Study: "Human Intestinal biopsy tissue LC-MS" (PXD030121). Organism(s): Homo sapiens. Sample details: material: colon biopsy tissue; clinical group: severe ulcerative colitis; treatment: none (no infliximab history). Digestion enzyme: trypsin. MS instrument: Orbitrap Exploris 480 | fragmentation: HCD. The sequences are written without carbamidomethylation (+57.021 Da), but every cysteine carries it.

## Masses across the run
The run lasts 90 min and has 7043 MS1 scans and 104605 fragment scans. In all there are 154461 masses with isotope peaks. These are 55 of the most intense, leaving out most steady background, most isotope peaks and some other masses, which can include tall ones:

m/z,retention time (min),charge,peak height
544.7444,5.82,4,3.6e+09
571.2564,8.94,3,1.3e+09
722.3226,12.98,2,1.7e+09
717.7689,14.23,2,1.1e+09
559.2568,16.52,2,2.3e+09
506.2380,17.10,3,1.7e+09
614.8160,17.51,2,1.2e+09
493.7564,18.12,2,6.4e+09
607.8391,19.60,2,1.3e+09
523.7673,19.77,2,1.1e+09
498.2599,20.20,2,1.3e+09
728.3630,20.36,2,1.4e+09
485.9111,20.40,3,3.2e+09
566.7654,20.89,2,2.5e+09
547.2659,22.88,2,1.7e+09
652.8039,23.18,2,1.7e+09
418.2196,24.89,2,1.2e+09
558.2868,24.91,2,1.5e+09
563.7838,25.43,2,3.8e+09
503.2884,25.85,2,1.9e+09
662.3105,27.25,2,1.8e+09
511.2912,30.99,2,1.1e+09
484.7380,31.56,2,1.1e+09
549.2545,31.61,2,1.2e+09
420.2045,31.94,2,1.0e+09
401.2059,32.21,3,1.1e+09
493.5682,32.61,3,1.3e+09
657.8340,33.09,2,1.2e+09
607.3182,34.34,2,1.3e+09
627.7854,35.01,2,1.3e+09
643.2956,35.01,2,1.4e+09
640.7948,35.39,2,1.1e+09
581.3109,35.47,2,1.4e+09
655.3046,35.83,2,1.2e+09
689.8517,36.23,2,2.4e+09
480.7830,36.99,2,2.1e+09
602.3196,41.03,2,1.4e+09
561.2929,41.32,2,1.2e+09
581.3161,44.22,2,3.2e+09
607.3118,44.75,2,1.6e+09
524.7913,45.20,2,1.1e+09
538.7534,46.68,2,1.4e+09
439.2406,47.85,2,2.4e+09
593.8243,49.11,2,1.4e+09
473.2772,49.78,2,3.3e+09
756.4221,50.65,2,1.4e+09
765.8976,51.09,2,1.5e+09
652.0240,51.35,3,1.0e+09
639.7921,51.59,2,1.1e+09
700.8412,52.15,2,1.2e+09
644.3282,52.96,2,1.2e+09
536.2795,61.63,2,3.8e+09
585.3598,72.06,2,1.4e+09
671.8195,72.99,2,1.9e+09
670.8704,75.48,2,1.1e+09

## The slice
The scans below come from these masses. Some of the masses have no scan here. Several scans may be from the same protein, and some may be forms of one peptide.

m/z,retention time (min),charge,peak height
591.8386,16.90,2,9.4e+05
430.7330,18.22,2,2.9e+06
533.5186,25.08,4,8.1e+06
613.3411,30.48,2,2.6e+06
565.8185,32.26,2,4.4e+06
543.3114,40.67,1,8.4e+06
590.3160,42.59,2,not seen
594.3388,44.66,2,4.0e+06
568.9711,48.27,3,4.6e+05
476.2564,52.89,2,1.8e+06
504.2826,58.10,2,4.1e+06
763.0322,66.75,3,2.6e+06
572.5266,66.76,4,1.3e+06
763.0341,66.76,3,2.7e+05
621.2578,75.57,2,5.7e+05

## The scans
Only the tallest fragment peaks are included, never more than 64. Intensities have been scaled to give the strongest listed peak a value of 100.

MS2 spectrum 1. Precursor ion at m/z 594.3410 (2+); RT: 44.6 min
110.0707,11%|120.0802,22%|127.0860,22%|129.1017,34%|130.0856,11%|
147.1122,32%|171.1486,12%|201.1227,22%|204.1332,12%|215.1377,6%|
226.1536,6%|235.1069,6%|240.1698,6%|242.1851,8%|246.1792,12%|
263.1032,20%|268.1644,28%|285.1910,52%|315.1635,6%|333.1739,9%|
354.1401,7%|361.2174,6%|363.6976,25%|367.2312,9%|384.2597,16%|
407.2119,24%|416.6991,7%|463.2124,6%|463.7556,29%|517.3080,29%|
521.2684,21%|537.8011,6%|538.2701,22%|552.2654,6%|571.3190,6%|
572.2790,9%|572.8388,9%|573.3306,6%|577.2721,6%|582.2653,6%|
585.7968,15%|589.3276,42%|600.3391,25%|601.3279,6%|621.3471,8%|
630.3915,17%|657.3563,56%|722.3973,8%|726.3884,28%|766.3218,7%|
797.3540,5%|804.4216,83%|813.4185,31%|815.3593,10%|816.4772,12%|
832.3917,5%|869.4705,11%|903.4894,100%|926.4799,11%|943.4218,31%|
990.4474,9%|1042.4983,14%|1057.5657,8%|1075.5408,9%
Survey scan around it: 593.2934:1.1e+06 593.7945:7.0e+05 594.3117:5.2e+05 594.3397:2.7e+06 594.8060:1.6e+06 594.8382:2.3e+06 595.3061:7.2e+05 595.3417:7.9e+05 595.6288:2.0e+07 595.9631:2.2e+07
Likeliest peptide: IK[Carbamyl]VFGPGIEGK
ID confidence: 90%
What each peak is:
| m/z | ion |
|---|---|
| 903.49 | y9 |
| 804.42 | y8 |
| 657.36 | y7 |
| 285.19 | b2 |
| 129.10 | y1-H2O |
| 147.11 | y1 |
| 268.16 | b2-NH3 |
| 600.34 | y6 |
| 120.08 | imm F |
| 384.26 | b3 |
| 204.13 | y2 |
| 130.09 | y1-NH3 |
| 367.23 | b3-NH3 |
| 333.17 | y3 |
| 1057.57 | y10-NH3 |
| 537.80 | y10 2+ |
| 315.16 | y3-H2O |
| 571.32 | b5-NH3 |

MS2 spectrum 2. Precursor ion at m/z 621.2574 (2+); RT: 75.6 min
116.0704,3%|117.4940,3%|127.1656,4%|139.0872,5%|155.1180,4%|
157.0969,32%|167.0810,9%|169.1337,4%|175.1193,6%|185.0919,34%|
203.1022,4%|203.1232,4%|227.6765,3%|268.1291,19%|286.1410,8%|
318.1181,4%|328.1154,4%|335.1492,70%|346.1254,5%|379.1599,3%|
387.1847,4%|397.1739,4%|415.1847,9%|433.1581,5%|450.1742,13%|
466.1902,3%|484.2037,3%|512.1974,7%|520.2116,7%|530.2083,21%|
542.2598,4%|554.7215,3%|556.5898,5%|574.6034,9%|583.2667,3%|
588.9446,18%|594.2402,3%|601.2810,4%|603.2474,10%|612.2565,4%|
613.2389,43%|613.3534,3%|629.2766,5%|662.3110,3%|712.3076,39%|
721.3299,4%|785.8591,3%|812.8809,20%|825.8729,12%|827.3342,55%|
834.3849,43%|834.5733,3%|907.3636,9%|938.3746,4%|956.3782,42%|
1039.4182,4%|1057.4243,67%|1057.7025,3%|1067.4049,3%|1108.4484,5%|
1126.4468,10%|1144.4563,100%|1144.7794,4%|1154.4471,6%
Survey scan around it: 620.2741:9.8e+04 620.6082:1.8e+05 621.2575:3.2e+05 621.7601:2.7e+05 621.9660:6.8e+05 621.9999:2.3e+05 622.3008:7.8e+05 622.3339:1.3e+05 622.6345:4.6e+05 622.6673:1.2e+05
Likeliest peptide: PSTEDVYDCR
ID confidence: 99%
What each peak is:
| m/z | ion |
|---|---|
| 1144.46 | y9 |
| 335.15 | y2 |
| 1057.42 | y8 |
| 827.33 | y6 |
| 613.24 | y4 |
| 956.38 | y7 |
| 712.31 | y5 |
| 185.09 | b2 |
| 157.10 | a2 |
| 530.21 | b5 |
| 268.13 | b3-H2O |
| 450.17 | y3 |
| 1126.45 | y9-H2O |
| 167.08 | b2-H2O |
| 907.36 | b8 |
| 415.18 | b4 |
| 286.14 | b3 |
| 520.21 | y8-H2O 2+ |
| 512.20 | b5-H2O |
| 175.12 | y1 |
| 629.28 | b6 |
| 433.16 | STED internal |
| 346.13 | TED internal |
| 387.18 | a4 |
| 328.12 | TED-H2O internal |
| 1039.42 | y8-H2O |
| 612.26 | parent-H2O 2+ |
| 601.28 | a6 |
| 397.17 | b4-H2O |
| 938.37 | y7-H2O |
| 1067.40 | b9 |

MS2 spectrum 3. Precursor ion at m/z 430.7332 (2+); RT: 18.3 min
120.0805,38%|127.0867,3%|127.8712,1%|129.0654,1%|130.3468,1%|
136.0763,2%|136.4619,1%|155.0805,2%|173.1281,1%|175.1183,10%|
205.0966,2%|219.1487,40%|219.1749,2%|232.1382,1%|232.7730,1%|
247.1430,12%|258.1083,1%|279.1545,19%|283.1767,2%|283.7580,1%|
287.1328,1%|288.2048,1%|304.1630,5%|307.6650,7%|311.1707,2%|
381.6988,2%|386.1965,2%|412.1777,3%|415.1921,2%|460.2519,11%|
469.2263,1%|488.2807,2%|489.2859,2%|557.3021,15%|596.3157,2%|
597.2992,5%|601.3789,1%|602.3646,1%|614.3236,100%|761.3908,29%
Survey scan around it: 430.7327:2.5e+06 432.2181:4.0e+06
Likeliest peptide: VFGPGVER
ID confidence: 99%
What each peak is:
| m/z | ion |
|---|---|
| 614.32 | y6 |
| 219.15 | a2 |
| 120.08 | imm F |
| 761.39 | y7 |
| 279.15 | y5 2+ |
| 557.30 | b6 |
| 247.14 | b2 |
| 460.25 | y4 |
| 175.12 | y1 |
| 307.67 | y6 2+ |
| 304.16 | b3 |
| 597.30 | y6-NH3 |
| 127.09 | GP-CO internal |
| 596.32 | y6-H2O |
| 205.10 | FG internal |
| 155.08 | GP internal |
| 311.17 | GPGV internal |
| 287.13 | y2-NH3 |

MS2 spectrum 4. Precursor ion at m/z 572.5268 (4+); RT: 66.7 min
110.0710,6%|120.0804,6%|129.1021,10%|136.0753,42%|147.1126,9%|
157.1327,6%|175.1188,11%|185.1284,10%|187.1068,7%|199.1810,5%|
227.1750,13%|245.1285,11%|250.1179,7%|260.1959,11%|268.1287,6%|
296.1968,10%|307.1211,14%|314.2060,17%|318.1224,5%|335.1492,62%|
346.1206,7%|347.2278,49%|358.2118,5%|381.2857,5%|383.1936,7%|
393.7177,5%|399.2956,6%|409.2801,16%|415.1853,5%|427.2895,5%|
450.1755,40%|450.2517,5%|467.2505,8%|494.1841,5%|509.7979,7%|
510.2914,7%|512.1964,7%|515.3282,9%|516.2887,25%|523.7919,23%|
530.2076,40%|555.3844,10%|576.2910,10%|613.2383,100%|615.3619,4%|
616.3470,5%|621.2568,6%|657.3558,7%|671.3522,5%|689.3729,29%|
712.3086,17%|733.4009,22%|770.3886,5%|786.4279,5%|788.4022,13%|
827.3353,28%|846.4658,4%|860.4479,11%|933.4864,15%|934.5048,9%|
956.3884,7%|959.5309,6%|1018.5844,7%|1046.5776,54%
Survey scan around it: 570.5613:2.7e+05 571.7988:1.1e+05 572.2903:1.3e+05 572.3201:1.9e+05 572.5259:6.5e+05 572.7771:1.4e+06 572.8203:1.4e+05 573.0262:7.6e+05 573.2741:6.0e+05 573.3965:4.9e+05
Relative to scan 2, the neutral mass is about 1045.58 Da heavier. Shared peaks include that scan's y1, y2, y3, y4, y5, y6 and y7.
Likeliest peptide: KFHYLPFLPSTEDVYDCR
ID confidence: 99%
What each peak is:
| m/z | ion |
|---|---|
| 613.24 | y4 |
| 335.15 | y2 |
| 1046.58 | b8 |
| 136.08 | imm Y |
| 450.18 | y3 |
| 530.21 | PSTED internal |
| 689.37 | b5 |
| 827.34 | y6 |
| 523.79 | b8 2+ |
| 712.31 | y5 |
| 933.49 | b7 |
| 307.12 | y4 2+ |
| 788.40 | b13 2+ |
| 175.12 | y1 |
| 245.13 | PF internal |
| 576.29 | b4 |
| 467.25 | b7 2+ |
| 657.36 | b11-H2O 2+ |
| 956.39 | y7 |
| 346.12 | TED internal |
| 1018.58 | a8 |
| 110.07 | imm H |
| 120.08 | imm F |
| 621.26 | y10 2+ |
| 358.21 | LPF internal |
| 318.12 | y2-NH3 |
| 393.72 | b6 2+ |
| 786.43 | b6 |

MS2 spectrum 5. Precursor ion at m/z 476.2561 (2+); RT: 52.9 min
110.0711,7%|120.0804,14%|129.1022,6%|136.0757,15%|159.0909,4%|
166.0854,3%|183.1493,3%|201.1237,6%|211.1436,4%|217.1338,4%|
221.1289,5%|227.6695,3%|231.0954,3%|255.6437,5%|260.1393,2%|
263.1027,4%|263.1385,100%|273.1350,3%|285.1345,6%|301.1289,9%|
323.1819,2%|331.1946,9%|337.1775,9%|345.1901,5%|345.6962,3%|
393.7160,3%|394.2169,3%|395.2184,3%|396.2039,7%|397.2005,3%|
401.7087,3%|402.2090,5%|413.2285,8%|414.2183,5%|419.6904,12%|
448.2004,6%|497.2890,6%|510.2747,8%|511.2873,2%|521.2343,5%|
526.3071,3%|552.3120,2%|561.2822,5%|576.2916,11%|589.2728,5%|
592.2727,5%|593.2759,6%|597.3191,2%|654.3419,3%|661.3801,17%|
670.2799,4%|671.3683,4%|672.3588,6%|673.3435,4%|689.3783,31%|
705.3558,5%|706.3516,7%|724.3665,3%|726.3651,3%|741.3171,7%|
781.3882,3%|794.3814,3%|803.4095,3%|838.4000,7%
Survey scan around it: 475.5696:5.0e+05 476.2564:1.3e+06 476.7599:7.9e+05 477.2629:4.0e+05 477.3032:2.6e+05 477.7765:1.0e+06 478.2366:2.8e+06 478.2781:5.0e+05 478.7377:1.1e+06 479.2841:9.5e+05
Against scan 4, this peptide measures about 1335.58 Da lighter. Shared peaks include scan 4's b4, b5 and b6 2+.
Likeliest peptide: KFHYLPF
ID confidence: 85%
What each peak is:
| m/z | ion |
|---|---|
| 263.14 | y2 |
| 689.38 | b5 |
| 661.38 | a5 |
| 136.08 | imm Y |
| 120.08 | imm F |
| 576.29 | b4 |
| 301.13 | HY internal |
| 413.23 | b3 |
| 396.20 | b3-NH3 |
| 110.07 | imm H |
| 672.36 | b5-NH3 |
| 285.13 | FH internal |
| 345.19 | b5 2+ |
| 561.28 | FHYL internal |
| 671.37 | b5-H2O |
| 211.14 | LP internal |
| 395.22 | b3-H2O |
| 273.14 | HY-CO internal |
| 166.09 | y1 |
| 183.15 | LP-CO internal |
| 393.72 | b6 2+ |

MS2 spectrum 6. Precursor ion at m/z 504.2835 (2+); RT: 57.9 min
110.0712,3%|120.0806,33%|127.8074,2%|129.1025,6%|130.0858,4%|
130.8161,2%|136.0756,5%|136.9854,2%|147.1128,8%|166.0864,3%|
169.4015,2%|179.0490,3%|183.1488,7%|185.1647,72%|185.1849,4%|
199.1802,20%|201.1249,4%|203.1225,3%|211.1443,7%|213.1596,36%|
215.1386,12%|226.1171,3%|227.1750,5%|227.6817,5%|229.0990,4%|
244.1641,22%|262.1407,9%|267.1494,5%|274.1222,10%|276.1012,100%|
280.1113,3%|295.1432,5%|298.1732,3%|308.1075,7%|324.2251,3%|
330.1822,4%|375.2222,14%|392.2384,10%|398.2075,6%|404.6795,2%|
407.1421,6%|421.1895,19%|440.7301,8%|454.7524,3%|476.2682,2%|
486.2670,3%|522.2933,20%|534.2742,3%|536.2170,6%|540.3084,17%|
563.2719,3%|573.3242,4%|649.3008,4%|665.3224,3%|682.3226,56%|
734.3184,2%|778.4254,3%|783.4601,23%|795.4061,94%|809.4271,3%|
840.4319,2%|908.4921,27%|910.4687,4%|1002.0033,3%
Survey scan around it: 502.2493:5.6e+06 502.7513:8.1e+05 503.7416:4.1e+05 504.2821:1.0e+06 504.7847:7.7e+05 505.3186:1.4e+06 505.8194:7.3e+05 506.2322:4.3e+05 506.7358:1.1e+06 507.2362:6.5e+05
Likeliest peptide: VLICFIDK
ID confidence: 99%
What each peak is:
| m/z | ion |
|---|---|
| 795.41 | y6 |
| 185.16 | a2 |
| 682.32 | y5 |
| 213.16 | b2 |
| 120.08 | imm F |
| 908.49 | y7 |
| 199.18 | LI-CO internal |
| 522.29 | y4 |
| 421.19 | ICF internal |
| 375.22 | y3 |
| 274.12 | IC internal |
| 262.14 | y2 |
| 147.11 | y1 |
| 308.11 | CF internal |
| 129.10 | y1-H2O |
| 536.22 | CFID internal |
| 398.21 | y6 2+ |
| 227.18 | LI internal |
| 130.09 | y1-NH3 |
| 280.11 | CF-CO internal |
| 454.75 | y7 2+ |
| 534.27 | LICF internal |

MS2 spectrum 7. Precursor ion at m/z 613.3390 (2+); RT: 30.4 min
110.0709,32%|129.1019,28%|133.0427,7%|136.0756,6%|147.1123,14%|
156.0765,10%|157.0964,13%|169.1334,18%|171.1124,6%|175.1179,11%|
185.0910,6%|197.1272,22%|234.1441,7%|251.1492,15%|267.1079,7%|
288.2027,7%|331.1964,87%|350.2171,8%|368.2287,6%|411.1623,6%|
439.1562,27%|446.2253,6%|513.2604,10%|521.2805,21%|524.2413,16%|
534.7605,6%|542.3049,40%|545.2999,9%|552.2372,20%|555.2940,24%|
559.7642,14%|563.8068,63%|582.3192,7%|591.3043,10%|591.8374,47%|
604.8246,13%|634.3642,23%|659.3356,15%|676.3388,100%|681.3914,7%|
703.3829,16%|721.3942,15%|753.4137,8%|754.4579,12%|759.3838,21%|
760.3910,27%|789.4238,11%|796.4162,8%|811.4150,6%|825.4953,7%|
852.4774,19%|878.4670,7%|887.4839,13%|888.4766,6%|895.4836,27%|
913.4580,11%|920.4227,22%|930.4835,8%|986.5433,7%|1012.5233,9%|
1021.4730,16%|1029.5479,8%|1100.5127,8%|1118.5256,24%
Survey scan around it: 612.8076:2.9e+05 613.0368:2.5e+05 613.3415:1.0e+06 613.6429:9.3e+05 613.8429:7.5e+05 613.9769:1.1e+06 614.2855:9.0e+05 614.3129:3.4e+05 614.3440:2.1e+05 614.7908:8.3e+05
Likeliest peptide: VPVK[Carbamyl]DVVDPSK
ID confidence: 65%
What each peak is:
| m/z | ion |
|---|---|
| 331.20 | y3 |
| 563.81 | y10 2+ |
| 129.10 | y1-H2O |
| 895.48 | b8 |
| 555.29 | y10-NH3 2+ |
| 197.13 | b2 |
| 759.38 | y7 |
| 169.13 | a2 |
| 147.11 | y1 |
| 604.82 | parent-NH3 2+ |
| 913.46 | y8-NH3 |
| 1012.52 | y9-NH3 |
| 930.48 | y8 |
| 1029.55 | y9 |
| 234.14 | y2 |
| 582.32 | b5 |
| 878.47 | b8-NH3 |
| 681.39 | b6 |
| 446.23 | y4 |
| 368.23 | PVK[Carbamyl] internal |

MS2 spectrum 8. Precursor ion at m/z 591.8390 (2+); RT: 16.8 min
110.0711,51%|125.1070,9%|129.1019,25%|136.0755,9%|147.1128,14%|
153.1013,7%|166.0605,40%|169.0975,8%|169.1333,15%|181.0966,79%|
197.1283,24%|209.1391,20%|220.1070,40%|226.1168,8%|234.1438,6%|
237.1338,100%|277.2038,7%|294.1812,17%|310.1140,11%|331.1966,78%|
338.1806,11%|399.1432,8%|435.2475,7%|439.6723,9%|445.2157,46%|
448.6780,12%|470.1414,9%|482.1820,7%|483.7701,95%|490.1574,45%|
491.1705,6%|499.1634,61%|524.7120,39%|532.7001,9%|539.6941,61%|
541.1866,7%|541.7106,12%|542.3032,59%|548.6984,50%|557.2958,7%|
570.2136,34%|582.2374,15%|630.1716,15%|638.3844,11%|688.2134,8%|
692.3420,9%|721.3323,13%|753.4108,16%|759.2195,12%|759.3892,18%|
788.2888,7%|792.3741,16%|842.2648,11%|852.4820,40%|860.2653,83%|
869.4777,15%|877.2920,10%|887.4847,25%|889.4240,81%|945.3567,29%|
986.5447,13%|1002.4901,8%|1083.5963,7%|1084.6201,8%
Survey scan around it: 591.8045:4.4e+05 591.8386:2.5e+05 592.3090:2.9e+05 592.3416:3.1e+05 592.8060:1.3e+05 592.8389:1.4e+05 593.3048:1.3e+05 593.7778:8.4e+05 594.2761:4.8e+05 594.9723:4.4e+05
Likeliest peptide: VPVKDVVDPSK
ID confidence: 99%
What each peak is:
| m/z | ion |
|---|---|
| 331.20 | y3 |
| 542.30 | y10 2+ |
| 852.48 | b8 |
| 887.48 | y8 |
| 129.10 | y1-H2O |
| 197.13 | b2 |
| 759.39 | y7 |
| 869.48 | y8-H2O |
| 169.13 | a2 |
| 147.11 | y1 |
| 986.54 | y9 |
| 638.38 | b6 |
| 1083.60 | y10 |
| 234.14 | y2 |

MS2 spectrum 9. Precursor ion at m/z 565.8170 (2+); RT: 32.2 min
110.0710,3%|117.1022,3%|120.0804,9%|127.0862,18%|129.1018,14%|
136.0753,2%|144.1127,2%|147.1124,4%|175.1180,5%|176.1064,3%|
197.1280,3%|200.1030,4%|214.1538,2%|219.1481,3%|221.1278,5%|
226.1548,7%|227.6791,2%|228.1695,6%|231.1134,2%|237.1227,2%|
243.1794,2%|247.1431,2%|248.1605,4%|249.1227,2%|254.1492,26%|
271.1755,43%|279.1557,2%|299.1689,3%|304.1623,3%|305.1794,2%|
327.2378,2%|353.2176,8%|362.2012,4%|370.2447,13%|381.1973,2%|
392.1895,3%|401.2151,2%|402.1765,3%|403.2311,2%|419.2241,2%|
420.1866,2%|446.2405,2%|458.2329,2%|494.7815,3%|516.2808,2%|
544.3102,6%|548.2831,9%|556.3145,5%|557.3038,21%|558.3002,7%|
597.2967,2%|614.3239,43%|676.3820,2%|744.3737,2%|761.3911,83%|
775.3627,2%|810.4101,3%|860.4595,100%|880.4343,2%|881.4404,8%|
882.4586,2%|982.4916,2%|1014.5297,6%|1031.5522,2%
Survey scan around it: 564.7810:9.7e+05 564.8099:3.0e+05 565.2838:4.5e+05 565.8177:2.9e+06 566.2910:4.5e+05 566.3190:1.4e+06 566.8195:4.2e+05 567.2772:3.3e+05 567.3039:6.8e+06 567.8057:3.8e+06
Relative to scan 3, this peptide measures about 270.17 Da heavier. Shared peaks include that scan's y1, y5 2+, y6 and y7.
Likeliest peptide: VK[Carbamyl]VFGPGVER
ID confidence: 90%
What each peak is:
| m/z | ion |
|---|---|
| 860.46 | y8 |
| 761.39 | y7 |
| 614.32 | y6 |
| 271.18 | b2 |
| 254.15 | b2-NH3 |
| 557.30 | y5 |
| 370.24 | b3 |
| 120.08 | imm F |
| 353.22 | b3-NH3 |
| 1014.53 | y9-NH3 |
| 175.12 | y1 |
| 556.31 | b5-H2O |
| 219.15 | VF-CO internal |
| 304.16 | y2 |
| 516.28 | y9 2+ |
| 247.14 | VF internal |
| 381.20 | y7 2+ |
| 1031.55 | y9 |
| 243.18 | a2 |
| 401.22 | VFGP internal |
| 744.37 | y7-NH3 |
| 279.16 | y5 2+ |
| 597.30 | y6-NH3 |
| 403.23 | y3 |

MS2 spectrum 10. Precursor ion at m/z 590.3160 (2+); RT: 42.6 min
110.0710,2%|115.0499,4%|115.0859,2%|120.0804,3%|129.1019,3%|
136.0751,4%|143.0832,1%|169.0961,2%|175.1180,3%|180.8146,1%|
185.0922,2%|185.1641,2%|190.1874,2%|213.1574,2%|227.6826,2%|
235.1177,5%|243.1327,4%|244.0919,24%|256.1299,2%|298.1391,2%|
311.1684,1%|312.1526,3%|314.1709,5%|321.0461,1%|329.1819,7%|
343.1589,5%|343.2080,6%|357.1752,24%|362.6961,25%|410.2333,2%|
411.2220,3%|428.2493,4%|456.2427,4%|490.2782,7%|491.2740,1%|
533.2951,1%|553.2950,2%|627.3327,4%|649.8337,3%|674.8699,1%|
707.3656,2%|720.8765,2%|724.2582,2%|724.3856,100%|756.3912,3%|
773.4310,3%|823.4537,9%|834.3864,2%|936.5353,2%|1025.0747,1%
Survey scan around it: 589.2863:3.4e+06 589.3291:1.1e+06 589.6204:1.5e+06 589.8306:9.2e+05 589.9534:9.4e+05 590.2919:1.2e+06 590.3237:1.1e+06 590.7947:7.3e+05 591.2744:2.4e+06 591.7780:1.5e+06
Likeliest peptide: GGELVPHFPAR
ID confidence: 99%
What each peak is:
| m/z | ion |
|---|---|
| 724.39 | y6 |
| 362.70 | y6 2+ |
| 357.18 | b4 |
| 244.09 | b3 |
| 823.45 | y7 |
| 329.18 | a4 |
| 490.28 | y4 |
| 343.21 | y3 |
| 235.12 | PH internal |
| 314.17 | y5 2+ |
| 456.24 | b5 |
| 115.05 | b2 |
| 627.33 | y5 |
| 428.25 | a5 |
| 243.13 | EL internal |
| 120.08 | imm F |
| 175.12 | y1 |
| 110.07 | imm H |
| 707.37 | y6-NH3 |
| 185.16 | LV-CO internal |
| 936.54 | y8 |
| 169.10 | PA internal |
| 213.16 | LV internal |
| 553.30 | b6 |
| 533.30 | y9 2+ |

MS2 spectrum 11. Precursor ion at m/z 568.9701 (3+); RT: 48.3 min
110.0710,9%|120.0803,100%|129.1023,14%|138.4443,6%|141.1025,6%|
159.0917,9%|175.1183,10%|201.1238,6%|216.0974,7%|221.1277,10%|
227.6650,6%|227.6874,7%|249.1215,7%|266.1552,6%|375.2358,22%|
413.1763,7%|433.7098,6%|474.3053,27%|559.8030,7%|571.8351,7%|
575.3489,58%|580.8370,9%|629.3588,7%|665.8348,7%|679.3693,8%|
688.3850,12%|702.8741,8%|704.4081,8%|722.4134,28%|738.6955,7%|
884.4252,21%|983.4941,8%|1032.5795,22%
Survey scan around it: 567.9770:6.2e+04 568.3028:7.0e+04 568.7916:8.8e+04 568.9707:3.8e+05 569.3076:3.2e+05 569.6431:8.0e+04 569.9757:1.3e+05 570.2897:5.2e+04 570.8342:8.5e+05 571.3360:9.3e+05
Likeliest peptide: [Glu->pyro-Glu]-EAFTNKPNVFTVVTR
ID confidence: 70%
What each peak is:
| m/z | ion |
|---|---|
| 120.08 | imm F |
| 575.35 | y5 |
| 722.41 | y6 |
| 474.31 | y4 |
| 375.24 | y3 |
| 1032.58 | y9 |
| 884.43 | b8 |
| 688.39 | y12 2+ |
| 175.12 | y1 |
| 221.13 | FT-CO internal |
| 580.84 | y10 2+ |
| 983.49 | b9 |
| 704.41 | y6-H2O |
| 571.84 | y10-H2O 2+ |
| 216.10 | TN internal |
| 413.18 | b4-H2O |
| 249.12 | FT internal |
| 665.83 | b12 2+ |
| 629.36 | y11-NH3 2+ |
| 433.71 | b8-H2O 2+ |
| 201.12 | TV internal |

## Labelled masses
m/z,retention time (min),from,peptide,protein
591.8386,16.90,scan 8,VPVKDVVDPSK,FLNB
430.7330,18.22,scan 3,VFGPGVER,FLNB
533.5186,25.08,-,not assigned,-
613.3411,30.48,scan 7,VPVK[Carbamyl]DVVDPSK (uncertain),"FLNB, if the peptide is right"
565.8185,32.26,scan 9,VK[Carbamyl]VFGPGVER,FLNB
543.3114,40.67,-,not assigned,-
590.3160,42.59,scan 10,GGELVPHFPAR,FLNB
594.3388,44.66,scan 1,IK[Carbamyl]VFGPGIEGK,FLNB
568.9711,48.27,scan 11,[Glu->pyro-Glu]-EAFTNKPNVFTVVTR (uncertain),"FLNB, if the peptide is right"
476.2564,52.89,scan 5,KFHYLPF,HLA-DRA (or a close relative)
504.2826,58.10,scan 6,VLICFIDK,HLA-DRA
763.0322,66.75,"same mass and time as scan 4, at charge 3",KFHYLPFLPSTEDVYDCR,HLA-DRA
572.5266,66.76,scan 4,KFHYLPFLPSTEDVYDCR,HLA-DRA
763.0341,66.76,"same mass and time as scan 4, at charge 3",KFHYLPFLPSTEDVYDCR,HLA-DRA
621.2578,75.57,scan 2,PSTEDVYDCR,HLA-DRA

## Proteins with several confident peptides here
- Scans 1, 3, 8, 9 and 10: 5 peptides of Filamin-B (FLNB, O75369). These scans cover residues 745-754, 1209-1219, 1231-1241 and 1413-1423 of its 2602 residues. Scans 7 and 11 may belong here too.
- Scans 2, 4, 5 and 6: 4 peptides of HLA class II histocompatibility antigen, DR alpha chain (HLA-DRA, P01903). These scans cover residues 129-136 and 172-189 of its 254 residues. 1 of the peptides could also come from a close relative.